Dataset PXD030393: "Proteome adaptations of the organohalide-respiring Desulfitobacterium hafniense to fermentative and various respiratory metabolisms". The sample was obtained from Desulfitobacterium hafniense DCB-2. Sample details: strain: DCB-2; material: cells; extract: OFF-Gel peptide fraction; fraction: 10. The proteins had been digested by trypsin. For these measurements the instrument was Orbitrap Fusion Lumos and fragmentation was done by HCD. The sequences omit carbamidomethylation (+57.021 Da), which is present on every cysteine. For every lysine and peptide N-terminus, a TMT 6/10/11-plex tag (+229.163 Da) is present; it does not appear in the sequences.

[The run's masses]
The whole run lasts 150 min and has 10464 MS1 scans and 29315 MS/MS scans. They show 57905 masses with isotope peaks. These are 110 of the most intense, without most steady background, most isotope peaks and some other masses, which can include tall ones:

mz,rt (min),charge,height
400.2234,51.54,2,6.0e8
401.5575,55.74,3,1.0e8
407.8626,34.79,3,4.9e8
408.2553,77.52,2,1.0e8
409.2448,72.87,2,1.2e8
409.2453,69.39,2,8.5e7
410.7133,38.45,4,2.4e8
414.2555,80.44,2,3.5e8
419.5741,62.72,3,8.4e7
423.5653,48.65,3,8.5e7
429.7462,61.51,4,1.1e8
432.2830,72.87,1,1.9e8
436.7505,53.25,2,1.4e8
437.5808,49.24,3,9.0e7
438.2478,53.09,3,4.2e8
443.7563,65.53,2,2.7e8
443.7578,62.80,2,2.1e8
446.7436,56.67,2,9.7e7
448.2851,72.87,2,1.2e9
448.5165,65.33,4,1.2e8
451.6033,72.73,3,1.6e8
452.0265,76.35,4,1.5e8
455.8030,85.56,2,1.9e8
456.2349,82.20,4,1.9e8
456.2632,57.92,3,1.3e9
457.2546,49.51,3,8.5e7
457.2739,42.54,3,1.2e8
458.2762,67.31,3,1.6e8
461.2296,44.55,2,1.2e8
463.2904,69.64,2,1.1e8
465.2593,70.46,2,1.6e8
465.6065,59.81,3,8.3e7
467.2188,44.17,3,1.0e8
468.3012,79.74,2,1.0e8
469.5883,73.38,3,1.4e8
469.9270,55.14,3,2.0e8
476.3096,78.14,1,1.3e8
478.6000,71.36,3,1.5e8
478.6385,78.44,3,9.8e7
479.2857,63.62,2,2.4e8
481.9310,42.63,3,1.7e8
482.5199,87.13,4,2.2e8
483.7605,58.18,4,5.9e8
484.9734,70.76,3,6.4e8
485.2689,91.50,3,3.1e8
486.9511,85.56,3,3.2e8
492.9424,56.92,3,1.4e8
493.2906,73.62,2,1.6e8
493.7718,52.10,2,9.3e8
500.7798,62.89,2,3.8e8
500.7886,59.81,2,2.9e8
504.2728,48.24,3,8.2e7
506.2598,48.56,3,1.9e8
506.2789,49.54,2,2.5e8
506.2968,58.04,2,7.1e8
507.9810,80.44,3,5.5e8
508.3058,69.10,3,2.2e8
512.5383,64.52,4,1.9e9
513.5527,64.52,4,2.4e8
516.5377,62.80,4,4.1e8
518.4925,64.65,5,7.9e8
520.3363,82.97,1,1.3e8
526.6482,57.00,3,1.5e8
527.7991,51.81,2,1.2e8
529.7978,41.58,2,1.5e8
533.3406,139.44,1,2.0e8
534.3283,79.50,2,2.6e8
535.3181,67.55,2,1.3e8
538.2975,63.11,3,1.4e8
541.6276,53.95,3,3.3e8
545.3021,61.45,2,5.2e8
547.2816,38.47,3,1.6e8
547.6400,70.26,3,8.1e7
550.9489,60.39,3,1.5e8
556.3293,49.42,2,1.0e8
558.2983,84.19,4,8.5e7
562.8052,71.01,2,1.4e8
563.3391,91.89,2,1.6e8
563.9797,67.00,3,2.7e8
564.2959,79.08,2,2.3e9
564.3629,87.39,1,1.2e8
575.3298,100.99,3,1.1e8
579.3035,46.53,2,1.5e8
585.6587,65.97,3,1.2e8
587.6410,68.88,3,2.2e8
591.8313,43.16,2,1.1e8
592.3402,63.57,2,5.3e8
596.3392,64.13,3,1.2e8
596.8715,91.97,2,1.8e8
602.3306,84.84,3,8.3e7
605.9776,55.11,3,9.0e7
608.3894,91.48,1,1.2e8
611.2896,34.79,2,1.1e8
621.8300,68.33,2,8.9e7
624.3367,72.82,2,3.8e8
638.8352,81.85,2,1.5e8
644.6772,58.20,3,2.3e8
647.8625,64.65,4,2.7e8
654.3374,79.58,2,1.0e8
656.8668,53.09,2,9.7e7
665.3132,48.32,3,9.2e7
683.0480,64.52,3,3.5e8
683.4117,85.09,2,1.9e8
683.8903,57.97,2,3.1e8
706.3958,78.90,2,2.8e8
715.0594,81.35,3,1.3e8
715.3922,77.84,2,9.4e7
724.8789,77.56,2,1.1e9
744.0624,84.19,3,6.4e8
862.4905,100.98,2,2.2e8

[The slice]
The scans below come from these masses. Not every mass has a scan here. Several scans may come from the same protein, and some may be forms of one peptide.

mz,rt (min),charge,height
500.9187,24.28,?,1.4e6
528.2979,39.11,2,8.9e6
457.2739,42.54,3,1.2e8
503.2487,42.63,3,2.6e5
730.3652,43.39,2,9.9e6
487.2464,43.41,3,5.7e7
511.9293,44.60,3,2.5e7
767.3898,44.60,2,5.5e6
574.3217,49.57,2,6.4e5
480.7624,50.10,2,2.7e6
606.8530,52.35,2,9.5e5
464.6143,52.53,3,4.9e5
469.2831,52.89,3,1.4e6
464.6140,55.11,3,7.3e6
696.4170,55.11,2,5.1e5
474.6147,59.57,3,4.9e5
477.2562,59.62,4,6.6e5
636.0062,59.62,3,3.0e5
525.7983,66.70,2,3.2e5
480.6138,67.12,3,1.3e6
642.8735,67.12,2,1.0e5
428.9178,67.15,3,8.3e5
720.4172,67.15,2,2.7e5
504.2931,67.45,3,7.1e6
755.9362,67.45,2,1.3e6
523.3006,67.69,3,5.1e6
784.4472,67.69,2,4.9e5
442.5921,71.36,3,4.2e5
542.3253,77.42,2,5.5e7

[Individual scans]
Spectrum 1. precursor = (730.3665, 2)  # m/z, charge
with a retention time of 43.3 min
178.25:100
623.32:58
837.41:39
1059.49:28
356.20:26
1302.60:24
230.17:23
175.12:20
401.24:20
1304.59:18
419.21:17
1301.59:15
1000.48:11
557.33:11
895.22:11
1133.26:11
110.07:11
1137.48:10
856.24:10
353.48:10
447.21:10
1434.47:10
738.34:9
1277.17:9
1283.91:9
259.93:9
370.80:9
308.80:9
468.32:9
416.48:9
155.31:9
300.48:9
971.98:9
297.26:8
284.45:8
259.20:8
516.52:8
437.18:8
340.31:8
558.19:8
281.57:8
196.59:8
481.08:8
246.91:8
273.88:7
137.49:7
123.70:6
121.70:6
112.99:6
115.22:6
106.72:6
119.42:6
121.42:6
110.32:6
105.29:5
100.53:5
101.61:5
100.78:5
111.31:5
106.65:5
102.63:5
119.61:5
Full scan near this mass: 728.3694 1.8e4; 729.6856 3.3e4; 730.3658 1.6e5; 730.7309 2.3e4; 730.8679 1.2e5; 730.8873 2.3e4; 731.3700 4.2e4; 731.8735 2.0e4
Proposed peptide: GNPSHDYSPTR
Probability: 0.99
Other candidates: none
Source protein: Ig domain protein (Dhaf_4481, B8FWI4)
Fragment assignments: 110.07 imm. H | 175.12 y1 | 230.17 intact tag | 259.20 a1 | 356.20 y3-NH3 | 401.24 b2 | 419.21 b6^2 | 437.18 internal PSHD | 623.32 y5 | 738.34 y6 | 837.41 b6 | 1000.48 b7 | 1059.49 y9

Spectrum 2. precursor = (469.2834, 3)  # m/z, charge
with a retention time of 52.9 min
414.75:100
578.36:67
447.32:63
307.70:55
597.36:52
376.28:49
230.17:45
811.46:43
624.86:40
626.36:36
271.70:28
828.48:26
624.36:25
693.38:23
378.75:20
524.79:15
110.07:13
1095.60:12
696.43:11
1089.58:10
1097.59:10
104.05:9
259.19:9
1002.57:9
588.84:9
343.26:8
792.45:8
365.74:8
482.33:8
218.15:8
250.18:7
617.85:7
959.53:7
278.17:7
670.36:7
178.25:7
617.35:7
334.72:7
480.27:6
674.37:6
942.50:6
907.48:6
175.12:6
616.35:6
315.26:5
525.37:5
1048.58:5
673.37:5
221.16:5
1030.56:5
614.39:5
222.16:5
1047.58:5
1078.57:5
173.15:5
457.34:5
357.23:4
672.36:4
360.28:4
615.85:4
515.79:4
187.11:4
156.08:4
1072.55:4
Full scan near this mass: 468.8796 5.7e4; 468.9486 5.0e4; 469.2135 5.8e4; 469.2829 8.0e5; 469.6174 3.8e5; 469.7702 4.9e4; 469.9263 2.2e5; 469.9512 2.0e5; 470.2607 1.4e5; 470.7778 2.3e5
Proposed peptide: IRDVDMAK
Probability: 0.99
Other candidates: none
Source protein: Flagellin (Dhaf_4189, B8FTV4)
Fragment assignments: 104.05 imm. M | 230.17 intact tag | 250.18 b2^2 | 307.70 b3^2 | 315.26 a1 | 343.26 b1 | 357.23 b4^2 | 376.28 y1 | 414.75 b5^2 | 447.32 y2 | 480.27 b6^2 | 482.33 b2-NH3 | 515.79 b7^2 | 578.36 y3 | 597.36 b3-NH3 | 614.39 b3 | 693.38 y4 | 696.43 b4-NH3 | 792.45 y5 | 811.46 b5-NH3 | 828.48 b5 | 907.48 y6 | 942.50 b6-NH3 | 959.53 b6 | 1002.57 a7 | 1030.56 b7

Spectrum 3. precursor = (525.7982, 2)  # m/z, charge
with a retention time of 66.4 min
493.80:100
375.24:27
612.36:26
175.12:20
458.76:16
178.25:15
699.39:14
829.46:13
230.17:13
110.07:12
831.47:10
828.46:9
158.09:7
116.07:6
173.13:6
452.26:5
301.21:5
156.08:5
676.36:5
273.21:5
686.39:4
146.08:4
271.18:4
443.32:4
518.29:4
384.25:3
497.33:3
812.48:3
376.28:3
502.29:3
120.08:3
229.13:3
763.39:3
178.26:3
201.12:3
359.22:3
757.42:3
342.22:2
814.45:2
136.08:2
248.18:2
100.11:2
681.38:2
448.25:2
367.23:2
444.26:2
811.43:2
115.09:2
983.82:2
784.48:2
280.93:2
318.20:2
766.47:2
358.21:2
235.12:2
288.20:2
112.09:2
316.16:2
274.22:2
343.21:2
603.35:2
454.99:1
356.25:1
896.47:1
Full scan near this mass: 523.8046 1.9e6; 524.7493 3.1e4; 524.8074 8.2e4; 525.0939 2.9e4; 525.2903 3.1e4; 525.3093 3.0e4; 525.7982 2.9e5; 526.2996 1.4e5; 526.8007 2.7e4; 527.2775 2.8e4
Proposed peptide: AM(+15.99)LDSLR
Probability: 0.99
Other candidates: none
Source protein: Preprotein translocase, YajC subunit (Dhaf_3621, B8FQV1)
Fragment assignments: 112.09 imm. R-NH3 | 158.09 y1-NH3 | 175.12 y1 | 230.17 intact tag | 271.18 y2-NH3 | 273.21 a1 | 288.20 y2 | 301.21 b1 | 358.21 y3-NH3 | 375.24 y3 | 384.25 b2-CH4SO | 448.25 b2 | 493.80 parent-CH4SO^2 | 497.33 b3-CH4SO | 603.35 y5 | 612.36 b4-CH4SO | 676.36 b4 | 686.39 y6-CH4SO | 699.39 b5-CH4SO | 763.39 b5 | 812.48 b6-CH4SO

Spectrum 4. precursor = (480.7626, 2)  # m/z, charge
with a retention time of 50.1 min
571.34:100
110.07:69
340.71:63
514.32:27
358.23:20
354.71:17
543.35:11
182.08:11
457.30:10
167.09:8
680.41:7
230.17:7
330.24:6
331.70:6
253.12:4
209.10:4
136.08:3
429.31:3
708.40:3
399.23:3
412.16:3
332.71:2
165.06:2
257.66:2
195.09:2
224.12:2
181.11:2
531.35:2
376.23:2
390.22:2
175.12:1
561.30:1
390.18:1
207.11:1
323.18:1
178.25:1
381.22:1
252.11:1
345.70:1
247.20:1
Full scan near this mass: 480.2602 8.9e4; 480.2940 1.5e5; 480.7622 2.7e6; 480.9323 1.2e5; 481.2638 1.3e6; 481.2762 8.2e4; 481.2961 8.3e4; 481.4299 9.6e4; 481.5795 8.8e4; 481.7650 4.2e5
Proposed peptide: QVGGHAY
Probability: 0.98
Other candidates: none
Source protein: Iron-sulfur cluster binding protein (Dhaf_3260, B8G1M6)
Fragment assignments: 110.07 imm. H | 136.08 imm. Y | 167.09 internal GH-CO | 181.11 internal HA-CO | 182.08 y1 | 195.09 internal GH | 209.10 internal HA | 230.17 intact tag | 252.11 internal GGH | 253.12 y2 | 330.24 a1 | 345.70 b5-H2O^2 | 354.71 b5^2 | 358.23 b1 | 381.22 b6-H2O^2 | 390.18 y3 | 390.22 b6^2 | 429.31 a2 | 457.30 b2 | 514.32 b3 | 543.35 a4 | 571.34 b4 | 680.41 a5 | 708.40 b5

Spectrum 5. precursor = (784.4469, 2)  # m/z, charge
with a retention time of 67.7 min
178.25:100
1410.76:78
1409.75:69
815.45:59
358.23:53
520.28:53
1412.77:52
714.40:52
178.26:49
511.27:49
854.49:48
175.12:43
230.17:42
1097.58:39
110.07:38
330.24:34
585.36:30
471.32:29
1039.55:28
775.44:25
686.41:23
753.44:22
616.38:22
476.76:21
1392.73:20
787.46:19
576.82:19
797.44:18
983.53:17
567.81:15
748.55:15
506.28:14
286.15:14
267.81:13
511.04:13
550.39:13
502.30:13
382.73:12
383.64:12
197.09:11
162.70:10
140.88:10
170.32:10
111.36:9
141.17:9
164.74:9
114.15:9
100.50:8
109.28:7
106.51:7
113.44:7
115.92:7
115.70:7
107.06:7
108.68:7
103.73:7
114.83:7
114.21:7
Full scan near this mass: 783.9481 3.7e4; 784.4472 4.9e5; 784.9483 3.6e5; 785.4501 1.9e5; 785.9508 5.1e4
Proposed peptide: GALNETHSILQR
Probability: 0.99
Other candidates: none
Source protein: Flagellin (Dhaf_4189, B8FTV4)
Fragment assignments: 110.07 imm. H | 175.12 y1 | 230.17 intact tag | 286.15 y2-NH3 | 330.24 a2 | 358.23 b2 | 471.32 b3 | 476.76 b7^2 | 511.27 b8-H2O^2 | 520.28 b8^2 | 567.81 b9-H2O^2 | 576.82 b9^2 | 585.36 b4 | 616.38 y5 | 686.41 a5 | 714.40 b5 | 753.44 y6 | 775.44 parent-H2O^2 | 787.46 a6 | 797.44 b6-H2O | 815.45 b6 | 854.49 y7 | 983.53 y8 | 1039.55 b8 | 1097.58 y9

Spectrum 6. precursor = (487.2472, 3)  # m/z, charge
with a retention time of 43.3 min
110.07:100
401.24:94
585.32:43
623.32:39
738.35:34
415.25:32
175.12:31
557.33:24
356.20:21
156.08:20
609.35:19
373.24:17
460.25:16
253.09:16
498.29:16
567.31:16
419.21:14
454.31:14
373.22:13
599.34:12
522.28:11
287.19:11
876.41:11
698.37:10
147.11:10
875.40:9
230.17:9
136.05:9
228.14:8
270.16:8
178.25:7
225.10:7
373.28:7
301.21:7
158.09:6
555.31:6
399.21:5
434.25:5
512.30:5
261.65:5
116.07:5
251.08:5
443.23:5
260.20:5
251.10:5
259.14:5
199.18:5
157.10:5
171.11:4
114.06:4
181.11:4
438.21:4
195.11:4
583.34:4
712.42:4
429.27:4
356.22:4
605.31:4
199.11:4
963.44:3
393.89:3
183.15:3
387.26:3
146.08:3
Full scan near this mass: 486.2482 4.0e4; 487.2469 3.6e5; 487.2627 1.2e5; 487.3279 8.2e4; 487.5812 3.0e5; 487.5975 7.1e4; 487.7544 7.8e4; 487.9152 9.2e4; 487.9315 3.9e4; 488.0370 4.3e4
Same neutral mass as scan 1, in a different charge state and at about the same time. The peaks in common include that scan's b2, b6^2, y1, y5 and y6.
Proposed peptide: GNPSHDYSPTR
Probability: 0.99
Other candidates: none
Source protein: Ig domain protein (Dhaf_4481, B8FWI4)
Fragment assignments: 110.07 imm. H | 158.09 y1-NH3 | 171.11 internal PT-CO | 175.12 y1 | 199.11 internal PT | 225.10 internal SH | 230.17 intact tag | 251.10 internal YS | 253.09 internal HD | 259.14 y2-NH3 | 287.19 b1 | 356.20 y3-NH3 | 373.22 y3 | 373.24 a2 | 401.24 b2 | 419.21 b6^2 | 438.21 y7^2 | 443.23 y4-NH3 | 460.25 y4 | 498.29 b3 | 557.33 a4 | 567.31 b4-H2O | 585.32 b4 | 605.31 y5-H2O | 623.32 y5 | 738.35 y6 | 875.40 y7

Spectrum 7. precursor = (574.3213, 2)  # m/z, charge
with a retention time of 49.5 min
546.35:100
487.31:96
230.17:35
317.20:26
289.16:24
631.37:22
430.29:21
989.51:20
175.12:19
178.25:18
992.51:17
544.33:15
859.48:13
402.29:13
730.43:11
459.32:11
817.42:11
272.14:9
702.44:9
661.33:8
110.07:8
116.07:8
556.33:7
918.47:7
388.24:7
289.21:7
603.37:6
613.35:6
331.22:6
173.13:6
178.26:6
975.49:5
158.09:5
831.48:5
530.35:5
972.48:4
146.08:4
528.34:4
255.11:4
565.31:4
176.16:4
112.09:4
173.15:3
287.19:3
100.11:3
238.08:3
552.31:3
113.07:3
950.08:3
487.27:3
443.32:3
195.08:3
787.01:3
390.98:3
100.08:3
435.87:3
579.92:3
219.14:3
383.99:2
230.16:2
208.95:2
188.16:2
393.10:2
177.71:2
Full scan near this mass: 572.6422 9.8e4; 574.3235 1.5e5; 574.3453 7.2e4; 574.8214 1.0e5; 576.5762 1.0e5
Proposed peptide: TGVGSVENR
Probability: 0.99
Other candidates: none
Source protein: Preprotein translocase, YajC subunit (Dhaf_3621, B8FQV1)
Fragment assignments: 112.09 imm. R-NH3 | 158.09 y1-NH3 | 175.12 y1 | 230.17 intact tag | 272.14 y2-NH3 | 289.16 y2 | 331.22 b1 | 388.24 b2 | 459.32 a3 | 487.31 b3 | 544.33 b4 | 565.31 parent-H2O^2 | 603.37 a5 | 613.35 b5-H2O | 631.37 b5 | 661.33 y6 | 702.44 a6 | 730.43 b6 | 817.42 y8 | 831.48 a7 | 859.48 b7

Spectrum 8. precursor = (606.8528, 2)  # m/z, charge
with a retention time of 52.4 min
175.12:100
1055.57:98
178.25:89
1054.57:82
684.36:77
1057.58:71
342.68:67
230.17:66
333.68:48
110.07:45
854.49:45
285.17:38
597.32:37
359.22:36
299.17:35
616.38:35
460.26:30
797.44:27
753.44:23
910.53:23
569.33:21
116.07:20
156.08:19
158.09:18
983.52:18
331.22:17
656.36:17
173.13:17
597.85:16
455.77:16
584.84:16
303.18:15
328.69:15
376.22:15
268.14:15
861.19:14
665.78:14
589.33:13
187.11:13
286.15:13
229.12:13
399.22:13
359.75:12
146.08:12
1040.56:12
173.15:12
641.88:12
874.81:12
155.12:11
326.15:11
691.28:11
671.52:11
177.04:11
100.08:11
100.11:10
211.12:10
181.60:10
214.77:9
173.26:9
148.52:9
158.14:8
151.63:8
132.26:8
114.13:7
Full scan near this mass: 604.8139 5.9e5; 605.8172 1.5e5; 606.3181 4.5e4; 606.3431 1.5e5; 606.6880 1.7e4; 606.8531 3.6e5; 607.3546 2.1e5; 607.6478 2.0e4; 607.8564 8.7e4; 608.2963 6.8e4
Compared with scan 5, the neutral mass is about 355.19 Da lighter. Shared peaks include scan 5's y1, y5, y6 and y7. Shifted by that mass, divided by the ion's charge: scan 5's b5 to 359.22 (b1 here), b6 to 460.26 (b2 here), b8 to 684.36 (b4 here), b8^2 to 342.68 (b4^2 here), b9^2 to 399.22 (b5^2 here).
Proposed peptide: ETHSILQR
Probability: 0.99
Other candidates: none
Source protein: Flagellin (Dhaf_4189, B8FTV4)
Fragment assignments: 110.07 imm. H | 158.09 y1-NH3 | 175.12 y1 | 230.17 intact tag | 285.17 y2-H2O | 286.15 y2-NH3 | 303.18 y2 | 326.15 internal THS | 331.22 a1 | 333.68 b4-H2O^2 | 342.68 b4^2 | 359.22 b1 | 399.22 b5^2 | 455.77 b6^2 | 460.26 b2 | 569.33 a3 | 597.32 b3 | 597.85 parent-H2O^2 | 616.38 y5 | 656.36 a4 | 684.36 b4 | 753.44 y6 | 797.44 b5 | 854.49 y7 | 910.53 b6

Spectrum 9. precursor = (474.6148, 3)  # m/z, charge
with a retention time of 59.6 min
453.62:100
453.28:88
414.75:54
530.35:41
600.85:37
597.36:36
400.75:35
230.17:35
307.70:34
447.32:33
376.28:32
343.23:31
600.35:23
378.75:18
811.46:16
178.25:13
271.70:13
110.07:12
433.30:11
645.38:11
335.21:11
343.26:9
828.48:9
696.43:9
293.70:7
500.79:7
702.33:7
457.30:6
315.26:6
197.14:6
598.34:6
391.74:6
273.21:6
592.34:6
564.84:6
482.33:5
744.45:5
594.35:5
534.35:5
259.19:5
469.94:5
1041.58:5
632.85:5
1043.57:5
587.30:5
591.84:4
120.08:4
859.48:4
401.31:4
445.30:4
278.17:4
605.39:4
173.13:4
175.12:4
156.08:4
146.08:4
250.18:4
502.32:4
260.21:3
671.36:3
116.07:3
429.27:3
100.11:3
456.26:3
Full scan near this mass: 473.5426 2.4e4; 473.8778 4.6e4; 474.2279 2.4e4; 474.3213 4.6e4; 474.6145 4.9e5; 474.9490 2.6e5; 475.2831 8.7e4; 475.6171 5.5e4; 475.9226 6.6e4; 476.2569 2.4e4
Against scan 2, this peptide measures about 15.99 Da heavier. Shared peaks include scan 2's b1, b2^2, b3^2, b5, b5^2, y1 and y2. Shifted by that mass: scan 2's y3 to 594.35.
Proposed peptide: IRDVDM(+15.99)AK
Probability: 0.99
Other candidates: none
Source protein: Flagellin (Dhaf_4189, B8FTV4)
Fragment assignments: 230.17 intact tag | 250.18 b2^2 | 307.70 b3^2 | 315.26 a1 | 343.26 b1 | 376.28 y1 | 414.75 b5^2 | 447.32 y2 | 453.28 parent-CH4SO^3 | 453.62 parent-CH4SO^3 M+1 | 482.33 b2-NH3 | 530.35 y3-CH4SO | 594.35 y3 | 597.36 b3-NH3 | 645.38 y4-CH4SO | 696.43 b4-NH3 | 744.45 y5-CH4SO | 811.46 b5-NH3 | 828.48 b5 | 859.48 y6-CH4SO

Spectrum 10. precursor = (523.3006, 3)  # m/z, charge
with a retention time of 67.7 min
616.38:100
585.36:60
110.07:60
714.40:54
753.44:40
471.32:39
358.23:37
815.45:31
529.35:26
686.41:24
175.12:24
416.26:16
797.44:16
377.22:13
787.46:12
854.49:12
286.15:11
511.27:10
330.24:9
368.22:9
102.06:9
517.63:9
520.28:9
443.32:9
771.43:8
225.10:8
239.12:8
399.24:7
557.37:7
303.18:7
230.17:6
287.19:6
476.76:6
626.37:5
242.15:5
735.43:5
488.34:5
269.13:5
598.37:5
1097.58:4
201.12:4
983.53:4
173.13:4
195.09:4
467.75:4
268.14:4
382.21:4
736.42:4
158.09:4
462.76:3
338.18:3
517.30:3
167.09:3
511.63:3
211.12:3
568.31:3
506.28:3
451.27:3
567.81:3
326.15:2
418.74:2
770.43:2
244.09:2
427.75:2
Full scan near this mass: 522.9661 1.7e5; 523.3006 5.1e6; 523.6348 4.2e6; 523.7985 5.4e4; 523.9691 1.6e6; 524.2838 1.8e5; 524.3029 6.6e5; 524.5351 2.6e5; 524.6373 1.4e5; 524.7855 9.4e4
Same neutral mass as scan 5, at another charge and at about the same time. Shared peaks include that scan's b7^2, b8^2, y1, y5, y6, y7, y8 and y9.
Proposed peptide: GALNETHSILQR
Probability: 0.99
Other candidates: none
Source protein: Flagellin (Dhaf_4189, B8FTV4)
Fragment assignments: 102.06 imm. E | 110.07 imm. H | 158.09 y1-NH3 | 173.13 internal SI-CO | 175.12 y1 | 201.12 internal SI | 211.12 internal TH-CO | 225.10 internal HS | 230.17 intact tag | 239.12 internal TH | 242.15 internal LQ | 244.09 internal NE | 286.15 y2-NH3 | 287.19 b1 | 303.18 y2 | 326.15 internal THS | 330.24 a2 | 338.18 internal HSI | 358.23 b2 | 368.22 y6-H2O^2 | 377.22 y6^2 | 399.24 y3-NH3 | 416.26 y3 | 418.74 y7-H2O^2 | 427.75 y7^2 | 443.32 a3 | 451.27 internal HSIL | 467.75 b7-H2O^2 | 471.32 b3 | 476.76 b7^2 | 511.27 b8-H2O^2 | 517.30 parent-H2O^3 | 520.28 b8^2 | 529.35 y4 | 557.37 a4 | 567.81 b9-H2O^2 | 568.31 b9-H2O^2 M+1 | 585.36 b4 | 598.37 y5-H2O | 616.38 y5 | 686.41 a5 | 714.40 b5 | 735.43 y6-H2O | 736.42 y6-NH3 | 753.44 y6 | 787.46 a6 | 797.44 b6-H2O | 815.45 b6 | 854.49 y7 | 983.53 y8 | 1097.58 y9

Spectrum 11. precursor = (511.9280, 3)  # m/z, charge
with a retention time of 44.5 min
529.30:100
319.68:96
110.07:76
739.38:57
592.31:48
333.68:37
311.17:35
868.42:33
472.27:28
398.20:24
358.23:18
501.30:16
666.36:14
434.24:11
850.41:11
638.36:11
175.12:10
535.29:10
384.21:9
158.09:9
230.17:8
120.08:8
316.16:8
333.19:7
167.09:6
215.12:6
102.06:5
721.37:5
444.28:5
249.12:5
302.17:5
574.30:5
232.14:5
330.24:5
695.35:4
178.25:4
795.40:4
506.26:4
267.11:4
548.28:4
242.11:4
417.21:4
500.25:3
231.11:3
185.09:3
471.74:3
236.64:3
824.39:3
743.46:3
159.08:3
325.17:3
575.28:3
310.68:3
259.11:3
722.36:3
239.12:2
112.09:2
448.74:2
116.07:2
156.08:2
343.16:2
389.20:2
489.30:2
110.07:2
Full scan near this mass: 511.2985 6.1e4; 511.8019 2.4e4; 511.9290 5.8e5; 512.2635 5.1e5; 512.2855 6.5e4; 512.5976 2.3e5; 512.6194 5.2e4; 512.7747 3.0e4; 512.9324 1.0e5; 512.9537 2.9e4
Proposed peptide: QNGHEFGTTTGR
Probability: 0.99
Other candidates: none
Source protein: Adenylosuccinate synthetase (purA, B8G0I5)
Fragment assignments: 102.06 imm. E | 110.07 imm. H | 112.09 imm. R-NH3 | 120.08 imm. F | 158.09 y1-NH3 | 159.08 internal GT | 175.12 y1 | 215.12 y2-NH3 | 230.17 intact tag | 232.14 y2 | 239.12 internal HE-CO | 267.11 internal HE | 316.16 y3-NH3 | 325.17 b4-NH3^2 | 330.24 a1 | 333.19 y3 | 333.68 b4^2 | 358.23 b1 | 389.20 b5-H2O^2 | 398.20 b5^2 | 417.21 y4-NH3 | 434.24 y4 | 444.28 a2 | 471.74 b6^2 | 472.27 b2 | 500.25 b7^2 | 501.30 a3 | 529.30 b3 | 535.29 y5 | 574.30 y6-H2O | 575.28 y6-NH3 | 592.31 y6 | 638.36 a4 | 666.36 b4 | 721.37 y7-H2O | 739.38 y7 | 795.40 b5 | 850.41 y8-H2O | 868.42 y8

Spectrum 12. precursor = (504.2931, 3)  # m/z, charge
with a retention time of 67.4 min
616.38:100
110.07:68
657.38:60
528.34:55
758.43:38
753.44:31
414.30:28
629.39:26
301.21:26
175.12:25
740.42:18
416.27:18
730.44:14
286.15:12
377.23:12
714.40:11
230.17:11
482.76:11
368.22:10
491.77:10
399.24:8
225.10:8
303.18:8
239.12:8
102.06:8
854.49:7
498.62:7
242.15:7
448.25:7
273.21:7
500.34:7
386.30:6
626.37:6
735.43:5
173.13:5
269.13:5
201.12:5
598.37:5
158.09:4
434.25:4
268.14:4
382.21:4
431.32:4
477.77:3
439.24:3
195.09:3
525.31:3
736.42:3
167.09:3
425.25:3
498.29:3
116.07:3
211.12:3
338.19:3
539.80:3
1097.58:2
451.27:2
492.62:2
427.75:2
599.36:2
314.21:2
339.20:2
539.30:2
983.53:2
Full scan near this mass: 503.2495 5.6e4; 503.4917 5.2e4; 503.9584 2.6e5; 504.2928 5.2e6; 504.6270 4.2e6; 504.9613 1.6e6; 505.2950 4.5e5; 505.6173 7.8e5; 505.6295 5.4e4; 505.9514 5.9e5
Against scan 5, this peptide measures about 57.02 Da lighter. The peaks in common include that scan's y1, y5, y6, y7, y8 and y9. Shifted by that mass: scan 5's b2 to 301.21 (b1 here), b3 to 414.30 (b2 here), b4 to 528.34 (b3 here), b5 to 657.38 (b4 here), b6 to 758.43 (b5 here).
Proposed peptide: ALNETHSILQR
Probability: 0.99
Other candidates: none
Source protein: Flagellin (Dhaf_4189, B8FTV4)
Fragment assignments: 102.06 imm. E | 110.07 imm. H | 158.09 y1-NH3 | 173.13 internal SI-CO | 175.12 y1 | 201.12 internal SI | 211.12 internal TH-CO | 225.10 internal HS | 230.17 intact tag | 239.12 internal TH | 242.15 internal LQ | 273.21 a1 | 286.15 y2-NH3 | 301.21 b1 | 303.18 y2 | 314.21 internal SIL | 338.19 internal HSI | 368.22 y6-H2O^2 | 377.23 y6^2 | 386.30 a2 | 399.24 y3-NH3 | 414.30 b2 | 416.27 y3 | 427.75 y7^2 | 439.24 b6-H2O^2 | 448.25 b6^2 | 451.27 internal HSIL | 482.76 b7-H2O^2 | 491.77 b7^2 | 498.29 parent-H2O^3 | 500.34 a3 | 528.34 b3 | 539.30 b8-H2O^2 | 539.80 b8-H2O^2 M+1 | 598.37 y5-H2O | 599.36 y5-NH3 | 616.38 y5 | 629.39 a4 | 657.38 b4 | 730.44 a5 | 735.43 y6-H2O | 736.42 y6-NH3 | 740.42 b5-H2O | 753.44 y6 | 758.43 b5 | 854.49 y7 | 983.53 y8 | 1097.58 y9

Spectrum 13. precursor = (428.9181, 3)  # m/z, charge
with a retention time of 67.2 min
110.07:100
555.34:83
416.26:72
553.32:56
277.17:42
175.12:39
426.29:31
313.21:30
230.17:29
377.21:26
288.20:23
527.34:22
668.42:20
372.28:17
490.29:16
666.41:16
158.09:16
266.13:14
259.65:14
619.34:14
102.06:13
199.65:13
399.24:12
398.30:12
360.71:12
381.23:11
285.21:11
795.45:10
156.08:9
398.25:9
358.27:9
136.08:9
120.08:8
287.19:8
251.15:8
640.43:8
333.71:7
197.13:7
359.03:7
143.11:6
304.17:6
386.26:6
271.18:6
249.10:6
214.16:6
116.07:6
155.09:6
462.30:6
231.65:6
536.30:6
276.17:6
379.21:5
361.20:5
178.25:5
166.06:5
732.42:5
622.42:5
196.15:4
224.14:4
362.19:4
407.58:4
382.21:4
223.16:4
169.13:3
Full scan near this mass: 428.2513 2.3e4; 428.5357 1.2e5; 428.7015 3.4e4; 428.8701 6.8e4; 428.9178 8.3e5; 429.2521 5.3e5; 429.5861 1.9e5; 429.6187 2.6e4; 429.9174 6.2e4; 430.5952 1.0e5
Proposed peptide: M(+15.99)IELHQLR
Probability: 0.99
Other candidates: none
Source protein: Transcriptional regulator, LysR family (Dhaf_1778, B8FQ10)
Fragment assignments: 102.06 imm. E | 110.07 imm. H | 158.09 y1-NH3 | 175.12 y1 | 223.16 internal LH-CO | 230.17 intact tag | 251.15 internal LH | 266.13 internal HQ | 271.18 y2-NH3 | 277.17 y4^2 | 288.20 y2 | 333.71 y5^2 | 377.21 b1 | 379.21 internal LHQ | 398.25 y3-H2O | 399.24 y3-NH3 | 407.58 parent-CH4SO^3 | 416.26 y3 | 426.29 b2-CH4SO | 462.30 a2 | 490.29 b2 | 536.30 y4-NH3 | 553.32 y4 | 555.34 b3-CH4SO | 619.34 b3 | 666.41 y5 | 668.42 b4-CH4SO | 732.42 b4 | 795.45 y6

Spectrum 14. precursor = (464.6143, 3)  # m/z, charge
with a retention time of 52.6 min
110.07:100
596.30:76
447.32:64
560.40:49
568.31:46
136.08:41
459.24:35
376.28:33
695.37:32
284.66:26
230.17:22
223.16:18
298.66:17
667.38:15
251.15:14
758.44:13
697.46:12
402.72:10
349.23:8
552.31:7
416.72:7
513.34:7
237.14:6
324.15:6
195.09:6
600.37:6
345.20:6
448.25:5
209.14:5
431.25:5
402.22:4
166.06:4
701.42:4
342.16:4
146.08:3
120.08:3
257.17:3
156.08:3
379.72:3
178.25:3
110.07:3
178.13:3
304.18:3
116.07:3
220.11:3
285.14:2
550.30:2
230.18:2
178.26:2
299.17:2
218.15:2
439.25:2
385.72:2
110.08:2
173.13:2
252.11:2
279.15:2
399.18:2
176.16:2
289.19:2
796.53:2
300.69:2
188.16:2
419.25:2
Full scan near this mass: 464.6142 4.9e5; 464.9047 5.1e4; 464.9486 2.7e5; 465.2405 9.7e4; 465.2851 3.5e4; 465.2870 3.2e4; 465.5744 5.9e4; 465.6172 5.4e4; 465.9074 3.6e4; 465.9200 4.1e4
Proposed peptide: N(+0.98)GGHVHLAK
Probability: 0.99
Other candidates: none
Source protein: Iron-sulfur cluster binding protein (Dhaf_3260, B8G1M6)
Fragment assignments: 110.07 imm. H | 195.09 internal GH | 209.14 internal HV-CO | 223.16 internal HL-CO | 230.17 intact tag | 237.14 internal HV | 251.15 internal HL | 252.11 internal GGH | 298.66 b4^2 | 345.20 b1 | 349.23 y4^2 | 376.28 y1 | 402.22 b2 | 416.72 b6^2 | 431.25 a3 | 447.32 y2 | 459.24 b3 | 560.40 y3 | 568.31 a4 | 596.30 b4 | 667.38 a5 | 695.37 b5 | 697.46 y4 | 796.53 y5

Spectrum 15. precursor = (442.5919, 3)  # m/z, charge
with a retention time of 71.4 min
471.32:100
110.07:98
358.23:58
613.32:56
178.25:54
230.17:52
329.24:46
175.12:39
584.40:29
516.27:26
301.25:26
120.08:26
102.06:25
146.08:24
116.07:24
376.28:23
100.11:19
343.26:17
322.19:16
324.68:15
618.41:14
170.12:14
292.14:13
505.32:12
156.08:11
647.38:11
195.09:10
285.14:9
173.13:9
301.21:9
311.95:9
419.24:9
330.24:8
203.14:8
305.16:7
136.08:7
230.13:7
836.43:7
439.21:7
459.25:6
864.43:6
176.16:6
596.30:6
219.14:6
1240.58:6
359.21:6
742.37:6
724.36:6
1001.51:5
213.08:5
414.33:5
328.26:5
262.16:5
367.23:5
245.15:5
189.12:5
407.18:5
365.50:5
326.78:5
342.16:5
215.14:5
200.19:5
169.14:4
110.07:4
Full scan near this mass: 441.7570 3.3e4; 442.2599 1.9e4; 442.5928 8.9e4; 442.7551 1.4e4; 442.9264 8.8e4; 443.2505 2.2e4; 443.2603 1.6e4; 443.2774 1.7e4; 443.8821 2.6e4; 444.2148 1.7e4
Proposed peptide: AGIIEPGHFR
Probability: 0.99
Other candidates: none
Source protein: NADH dehydrogenase (Ubiquinone) 30 kDa subunit (Dhaf_4284, B8FUL9)
Fragment assignments: 102.06 imm. E | 110.07 imm. H | 120.08 imm. F | 175.12 y1 | 195.09 internal GH | 230.13 y3^2 | 230.17 intact tag | 285.14 internal HF | 292.14 internal PGH | 301.21 b1 | 305.16 y2-NH3 | 322.19 y2 | 330.24 a2 | 342.16 internal GHF | 358.23 b2 | 439.21 internal PGHF | 459.25 y3 | 471.32 b3 | 516.27 y4 | 584.40 b4 | 596.30 y5-NH3 | 613.32 y5 | 724.36 y6-H2O | 742.37 y6

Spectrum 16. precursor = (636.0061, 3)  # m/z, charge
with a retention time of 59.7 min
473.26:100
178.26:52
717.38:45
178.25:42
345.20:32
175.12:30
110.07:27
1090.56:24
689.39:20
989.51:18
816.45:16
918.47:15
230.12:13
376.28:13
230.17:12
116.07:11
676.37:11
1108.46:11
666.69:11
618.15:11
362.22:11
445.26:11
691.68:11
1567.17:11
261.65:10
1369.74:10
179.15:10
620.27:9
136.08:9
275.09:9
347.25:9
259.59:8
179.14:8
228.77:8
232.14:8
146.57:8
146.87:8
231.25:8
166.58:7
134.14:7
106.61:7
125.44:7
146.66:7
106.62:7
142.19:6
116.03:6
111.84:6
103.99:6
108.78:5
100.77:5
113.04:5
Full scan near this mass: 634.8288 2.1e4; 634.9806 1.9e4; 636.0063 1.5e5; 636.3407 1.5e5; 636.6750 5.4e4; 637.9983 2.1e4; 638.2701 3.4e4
Proposed peptide: DQPFVTAGANNHLHR
Probability: 0.99
Other candidates: none
Source protein: Transcriptional regulator, LysR family (Dhaf_1778, B8FQ10)
Fragment assignments: 110.07 imm. H | 175.12 y1 | 230.12 internal TAG | 230.17 intact tag | 345.20 b1 | 445.26 a2 | 473.26 b2 | 676.37 y5 | 689.39 a4 | 717.38 b4 | 816.45 b5 | 918.47 y8 | 989.51 y9 | 1090.56 y10

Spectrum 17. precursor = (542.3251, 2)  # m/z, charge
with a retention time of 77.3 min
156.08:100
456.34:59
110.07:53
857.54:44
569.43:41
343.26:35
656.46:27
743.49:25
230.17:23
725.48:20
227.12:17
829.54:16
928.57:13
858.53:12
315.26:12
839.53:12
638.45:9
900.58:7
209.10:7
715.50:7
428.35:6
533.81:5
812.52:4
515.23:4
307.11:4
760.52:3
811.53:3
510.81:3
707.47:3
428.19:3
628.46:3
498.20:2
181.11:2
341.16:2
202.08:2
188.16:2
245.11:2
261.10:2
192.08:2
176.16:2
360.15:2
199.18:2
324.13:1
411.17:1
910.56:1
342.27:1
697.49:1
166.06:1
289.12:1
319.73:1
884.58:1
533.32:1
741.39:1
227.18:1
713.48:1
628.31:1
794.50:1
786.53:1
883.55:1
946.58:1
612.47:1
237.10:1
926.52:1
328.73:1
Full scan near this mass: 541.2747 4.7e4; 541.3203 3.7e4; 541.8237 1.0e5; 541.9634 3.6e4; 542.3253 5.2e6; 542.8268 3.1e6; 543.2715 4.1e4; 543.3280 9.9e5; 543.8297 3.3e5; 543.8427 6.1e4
Proposed peptide: LLISSNAH
Probability: 0.99
Other candidates: none
Source protein: Adenylosuccinate synthetase (purA, B8G0I5)
Fragment assignments: 110.07 imm. H | 156.08 y1 | 199.18 internal LI-CO | 202.08 internal SN | 209.10 y2-H2O | 227.12 y2 | 227.18 internal LI | 230.17 intact tag | 289.12 internal SSN | 315.26 a1 | 324.13 y3-NH3 | 341.16 y3 | 343.26 b1 | 360.15 internal SSNA | 411.17 y4-NH3 | 428.19 y4 | 428.35 a2 | 456.34 b2 | 498.20 y5-NH3 | 515.23 y5 | 533.32 parent-H2O^2 | 533.81 parent-NH3^2 | 569.43 b3 | 628.31 y6 | 628.46 a4 | 638.45 b4-H2O | 656.46 b4 | 715.50 a5 | 725.48 b5-H2O | 741.39 y7 | 743.49 b5 | 829.54 a6 | 839.53 b6-H2O | 857.54 b6 | 900.58 a7 | 910.56 b7-H2O | 928.57 b7

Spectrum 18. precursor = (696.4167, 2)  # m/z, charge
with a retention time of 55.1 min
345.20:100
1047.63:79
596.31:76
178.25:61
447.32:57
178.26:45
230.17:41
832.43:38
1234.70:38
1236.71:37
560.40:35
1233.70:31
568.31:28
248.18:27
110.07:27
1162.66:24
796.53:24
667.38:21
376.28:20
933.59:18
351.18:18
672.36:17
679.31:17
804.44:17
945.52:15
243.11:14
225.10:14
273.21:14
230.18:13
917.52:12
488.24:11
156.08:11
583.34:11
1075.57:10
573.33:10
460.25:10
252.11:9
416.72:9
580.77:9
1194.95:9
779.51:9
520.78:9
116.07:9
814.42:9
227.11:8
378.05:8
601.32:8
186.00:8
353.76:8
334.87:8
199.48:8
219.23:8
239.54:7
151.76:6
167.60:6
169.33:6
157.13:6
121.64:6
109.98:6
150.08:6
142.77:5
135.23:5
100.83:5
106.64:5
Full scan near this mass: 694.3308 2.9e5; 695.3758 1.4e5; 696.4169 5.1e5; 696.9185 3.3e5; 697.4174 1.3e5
Same neutral mass as scan 14, at another charge, but 3 min later. Shared peaks include scan 14's b1, b4, b6^2, y1, y2, y3 and y5.
Proposed peptide: N(+0.98)GGHVHLAK
Probability: 0.99
Other candidates: none
Source protein: Iron-sulfur cluster binding protein (Dhaf_3260, B8G1M6)
Fragment assignments: 110.07 imm. H | 230.17 intact tag | 252.11 internal GGH | 345.20 b1 | 351.18 internal GGHV | 376.28 y1 | 416.72 b6^2 | 447.32 y2 | 560.40 y3 | 568.31 a4 | 596.31 b4 | 796.53 y5 | 804.44 a6 | 814.42 b6-H2O | 832.43 b6 | 917.52 a7 | 933.59 y6 | 945.52 b7 | 1047.63 y8

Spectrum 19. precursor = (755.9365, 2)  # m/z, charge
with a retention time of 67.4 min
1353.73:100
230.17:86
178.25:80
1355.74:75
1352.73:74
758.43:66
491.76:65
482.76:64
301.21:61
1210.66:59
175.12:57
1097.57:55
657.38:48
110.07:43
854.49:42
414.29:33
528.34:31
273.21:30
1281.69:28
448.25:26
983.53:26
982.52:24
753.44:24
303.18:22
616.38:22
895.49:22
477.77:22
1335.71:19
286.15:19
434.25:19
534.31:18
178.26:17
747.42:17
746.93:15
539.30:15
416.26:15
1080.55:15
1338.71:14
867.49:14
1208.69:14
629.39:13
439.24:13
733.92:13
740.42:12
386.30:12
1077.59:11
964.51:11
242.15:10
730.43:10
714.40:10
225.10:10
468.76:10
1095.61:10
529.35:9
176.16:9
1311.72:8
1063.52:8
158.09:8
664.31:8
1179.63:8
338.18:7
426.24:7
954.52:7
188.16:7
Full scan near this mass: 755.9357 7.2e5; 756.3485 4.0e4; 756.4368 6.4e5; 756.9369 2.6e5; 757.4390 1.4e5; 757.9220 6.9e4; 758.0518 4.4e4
The same neutral mass as scan 12, in a different charge state and at about the same time. Shared peaks include that scan's y1, y2, y3, y5, y6, y7, y8 and y9.
Proposed peptide: ALNETHSILQR
Probability: 0.99
Other candidates: none
Source protein: Flagellin (Dhaf_4189, B8FTV4)
Fragment assignments: 110.07 imm. H | 158.09 y1-NH3 | 175.12 y1 | 225.10 internal HS | 230.17 intact tag | 242.15 internal LQ | 273.21 a1 | 286.15 y2-NH3 | 301.21 b1 | 303.18 y2 | 338.18 internal HSI | 386.30 a2 | 414.29 b2 | 416.26 y3 | 439.24 b6-H2O^2 | 448.25 b6^2 | 482.76 b7-H2O^2 | 491.76 b7^2 | 528.34 b3 | 529.35 y4 | 539.30 b8-H2O^2 | 616.38 y5 | 629.39 a4 | 657.38 b4 | 730.43 a5 | 740.42 b5-H2O | 746.93 parent-H2O^2 | 747.42 parent-NH3^2 | 753.44 y6 | 758.43 b5 | 854.49 y7 | 867.49 a6 | 895.49 b6 | 954.52 a7 | 964.51 b7-H2O | 982.52 b7 | 983.53 y8 | 1077.59 b8-H2O | 1080.55 y9-NH3 | 1095.61 b8 | 1097.57 y9 | 1208.69 b9 | 1210.66 y10

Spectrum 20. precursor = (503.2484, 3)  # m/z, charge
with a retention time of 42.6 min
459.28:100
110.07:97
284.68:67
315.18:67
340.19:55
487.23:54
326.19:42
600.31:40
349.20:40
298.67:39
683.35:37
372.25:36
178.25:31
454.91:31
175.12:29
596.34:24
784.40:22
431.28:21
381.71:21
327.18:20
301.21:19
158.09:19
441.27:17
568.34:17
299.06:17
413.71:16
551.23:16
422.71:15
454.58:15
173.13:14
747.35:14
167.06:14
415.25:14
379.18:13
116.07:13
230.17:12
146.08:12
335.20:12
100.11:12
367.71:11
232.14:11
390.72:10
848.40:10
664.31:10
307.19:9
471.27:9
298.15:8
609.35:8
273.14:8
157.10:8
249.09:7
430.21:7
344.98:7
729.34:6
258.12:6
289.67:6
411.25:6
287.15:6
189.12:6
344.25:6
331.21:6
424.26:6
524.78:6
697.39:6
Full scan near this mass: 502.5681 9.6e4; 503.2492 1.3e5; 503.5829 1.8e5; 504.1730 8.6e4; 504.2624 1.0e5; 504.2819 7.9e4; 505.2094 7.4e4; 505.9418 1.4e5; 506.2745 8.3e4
Proposed peptide: AASHTM(+15.99)IGDM(+15.99)GR
Probability: 0.99
Other candidates: none
Source protein: YdjI (Dhaf_3078, B8G040)
Fragment assignments: 110.07 imm. H | 158.09 y1-NH3 | 175.12 y1 | 230.17 intact tag | 232.14 y2 | 249.09 internal TM(+15.99) | 289.67 b4-H2O^2 | 298.67 b4^2 | 301.21 b1 | 315.18 y3-CH4SO | 340.19 b5-H2O^2 | 344.25 a2 | 349.20 b5^2 | 372.25 b2 | 379.18 y3 | 413.71 b6-H2O^2 | 422.71 b6^2 | 430.21 y4-CH4SO | 431.28 a3 | 441.27 b3-H2O | 459.28 b3 | 487.23 y5-CH4SO | 551.23 y5 | 568.34 a4 | 596.34 b4 | 600.31 y6-CH4SO | 664.31 y6 | 697.39 b5 | 747.35 y7-CH4SO | 848.40 y8-CH4SO

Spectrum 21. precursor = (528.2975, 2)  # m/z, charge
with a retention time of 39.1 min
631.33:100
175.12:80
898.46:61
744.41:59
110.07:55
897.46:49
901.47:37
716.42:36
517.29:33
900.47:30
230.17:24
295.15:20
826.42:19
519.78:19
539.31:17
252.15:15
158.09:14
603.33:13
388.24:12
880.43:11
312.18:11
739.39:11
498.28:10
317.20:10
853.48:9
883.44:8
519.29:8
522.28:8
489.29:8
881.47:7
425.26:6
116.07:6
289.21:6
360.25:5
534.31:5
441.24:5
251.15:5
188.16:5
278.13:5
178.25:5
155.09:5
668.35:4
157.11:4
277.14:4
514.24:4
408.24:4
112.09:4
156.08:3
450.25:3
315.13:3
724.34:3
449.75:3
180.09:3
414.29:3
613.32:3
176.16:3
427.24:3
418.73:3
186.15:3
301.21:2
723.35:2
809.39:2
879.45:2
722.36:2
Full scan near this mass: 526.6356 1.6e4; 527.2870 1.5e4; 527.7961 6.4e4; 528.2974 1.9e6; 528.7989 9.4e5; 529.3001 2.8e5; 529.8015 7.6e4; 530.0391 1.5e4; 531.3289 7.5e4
Proposed peptide: SAENLHR
Probability: 0.99
Other candidates: none
Source protein: Pantothenate synthetase (panC, B8FZE0)
Fragment assignments: 110.07 imm. H | 112.09 imm. R-NH3 | 157.11 y1-H2O | 158.09 y1-NH3 | 175.12 y1 | 230.17 intact tag | 251.15 internal LH | 289.21 a1 | 295.15 y2-NH3 | 312.18 y2 | 315.13 internal AEN | 317.20 b1 | 360.25 a2 | 388.24 b2 | 408.24 y3-NH3 | 425.26 y3 | 441.24 b6^2 | 489.29 a3 | 517.29 b3 | 519.29 parent-H2O^2 | 519.78 parent-NH3^2 | 522.28 y4-NH3 | 539.31 y4 | 603.33 a4 | 613.32 b4-H2O | 631.33 b4 | 668.35 y5 | 716.42 a5 | 722.36 y6-NH3 | 739.39 y6 | 744.41 b5 | 853.48 a6 | 881.47 b6

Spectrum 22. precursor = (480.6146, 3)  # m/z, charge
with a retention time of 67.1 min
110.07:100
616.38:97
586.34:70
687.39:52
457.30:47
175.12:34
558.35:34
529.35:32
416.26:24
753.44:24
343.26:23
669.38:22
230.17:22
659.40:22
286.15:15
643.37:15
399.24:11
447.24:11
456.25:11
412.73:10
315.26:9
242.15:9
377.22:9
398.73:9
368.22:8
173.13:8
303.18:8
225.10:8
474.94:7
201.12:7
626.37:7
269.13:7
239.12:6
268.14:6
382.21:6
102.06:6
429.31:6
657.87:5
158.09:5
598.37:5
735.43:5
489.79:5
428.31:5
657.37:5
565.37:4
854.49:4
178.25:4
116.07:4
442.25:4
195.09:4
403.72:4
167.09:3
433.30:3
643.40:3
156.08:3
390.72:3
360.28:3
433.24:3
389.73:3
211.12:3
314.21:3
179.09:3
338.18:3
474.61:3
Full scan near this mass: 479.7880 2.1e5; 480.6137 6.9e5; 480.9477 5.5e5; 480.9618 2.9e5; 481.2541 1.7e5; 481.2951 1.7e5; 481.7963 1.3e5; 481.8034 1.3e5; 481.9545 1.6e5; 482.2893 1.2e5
Relative to scan 12, the neutral mass is about 71.04 Da lighter. The peaks in common include that scan's y1, y2, y3, y5, y6, y6^2 and y7. Shifted by that mass, divided by the ion's charge: that scan's b2 to 343.26 (b1 here), b3 to 457.30 (b2 here), b4 to 586.34 (b3 here), b5 to 687.39 (b4 here), b6^2 to 412.73 (b5^2 here).
Proposed peptide: LNETHSILQR
Probability: 0.99
Other candidates: none
Source protein: Flagellin (Dhaf_4189, B8FTV4)
Fragment assignments: 102.06 imm. E | 110.07 imm. H | 158.09 y1-NH3 | 173.13 internal SI-CO | 175.12 y1 | 201.12 internal SI | 211.12 internal TH-CO | 225.10 internal HS | 230.17 intact tag | 239.12 internal TH | 242.15 internal LQ | 286.15 y2-NH3 | 303.18 y2 | 314.21 internal SIL | 315.26 a1 | 338.18 internal HSI | 343.26 b1 | 368.22 y6-H2O^2 | 377.22 y6^2 | 399.24 y3-NH3 | 403.72 b5-H2O^2 | 412.73 b5^2 | 416.26 y3 | 429.31 a2 | 447.24 b6-H2O^2 | 456.25 b6^2 | 457.30 b2 | 474.61 parent-H2O^3 | 529.35 y4 | 558.35 a3 | 586.34 b3 | 598.37 y5-H2O | 616.38 y5 | 659.40 a4 | 669.38 b4-H2O | 687.39 b4 | 735.43 y6-H2O | 753.44 y6 | 854.49 y7

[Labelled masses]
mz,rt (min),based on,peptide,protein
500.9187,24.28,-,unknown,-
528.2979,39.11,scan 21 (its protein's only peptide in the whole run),SAENLHR,panC (rests on one peptide)
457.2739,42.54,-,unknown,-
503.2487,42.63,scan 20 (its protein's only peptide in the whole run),AASHTM(+15.99)IGDM(+15.99)GR,YdjI (B8G040) (rests on one peptide)
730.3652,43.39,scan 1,GNPSHDYSPTR,Ig domain protein (B8FWI4)
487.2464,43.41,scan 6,GNPSHDYSPTR,Ig domain protein (B8FWI4)
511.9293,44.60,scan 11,QNGHEFGTTTGR,purA
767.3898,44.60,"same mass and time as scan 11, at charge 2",QNGHEFGTTTGR,purA
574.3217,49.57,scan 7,TGVGSVENR,"Preprotein translocase, YajC subunit (B8FQV1)"
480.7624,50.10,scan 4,QVGGHAY,Iron-sulfur cluster binding protein (B8G1M6)
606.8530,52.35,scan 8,ETHSILQR,Flagellin (B8FTV4)
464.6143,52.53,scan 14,N(+0.98)GGHVHLAK,Iron-sulfur cluster binding protein (B8G1M6)
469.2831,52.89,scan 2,IRDVDMAK,Flagellin (B8FTV4)
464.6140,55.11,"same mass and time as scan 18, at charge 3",N(+0.98)GGHVHLAK,Iron-sulfur cluster binding protein (B8G1M6)
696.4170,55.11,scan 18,N(+0.98)GGHVHLAK,Iron-sulfur cluster binding protein (B8G1M6)
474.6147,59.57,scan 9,IRDVDM(+15.99)AK,Flagellin (B8FTV4)
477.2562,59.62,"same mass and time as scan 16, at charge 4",DQPFVTAGANNHLHR,"Transcriptional regulator, LysR family (B8FQ10)"
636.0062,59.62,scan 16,DQPFVTAGANNHLHR,"Transcriptional regulator, LysR family (B8FQ10)"
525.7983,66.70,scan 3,AM(+15.99)LDSLR,"Preprotein translocase, YajC subunit (B8FQV1)"
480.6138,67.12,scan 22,LNETHSILQR,Flagellin (B8FTV4)
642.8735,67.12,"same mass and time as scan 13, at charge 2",M(+15.99)IELHQLR,"Transcriptional regulator, LysR family (B8FQ10)"
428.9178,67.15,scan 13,M(+15.99)IELHQLR,"Transcriptional regulator, LysR family (B8FQ10)"
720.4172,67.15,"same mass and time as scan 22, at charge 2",LNETHSILQR,Flagellin (B8FTV4)
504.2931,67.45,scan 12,ALNETHSILQR,Flagellin (B8FTV4)
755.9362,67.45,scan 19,ALNETHSILQR,Flagellin (B8FTV4)
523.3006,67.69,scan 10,GALNETHSILQR,Flagellin (B8FTV4)
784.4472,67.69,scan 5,GALNETHSILQR,Flagellin (B8FTV4)
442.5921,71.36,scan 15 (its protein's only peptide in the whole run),AGIIEPGHFR,NADH dehydrogenase (Ubiquinone) 30 kDa subunit (B8FUL9) (rests on one peptide)
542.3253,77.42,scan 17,LLISSNAH,purA

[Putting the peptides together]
- Scans 2, 5, 8, 9, 10, 12, 19 and 22: 5 peptides of Flagellin (Dhaf_4189, B8FTV4). These scans cover residues 78-89 and 344-351 of its 385 residues.
- Scans 3 and 7: 2 peptides of Preprotein translocase, YajC subunit (Dhaf_3621, B8FQV1). These scans cover residues 36-42 and 80-88 of its 118 residues.
- Scans 4, 14 and 18: 2 peptides of Iron-sulfur cluster binding protein (Dhaf_3260, B8G1M6). These scans cover residues 79-87 and 327-333 of its 480 residues.
- Scans 11 and 17: 2 peptides of Adenylosuccinate synthetase (purA, B8G0I5). These scans cover residues 96-103 and 291-302 of its 427 residues.
- Scans 13 and 16: 2 peptides of Transcriptional regulator, LysR family (Dhaf_1778, B8FQ10). These scans cover residues 1-8 and 190-204 of its 297 residues.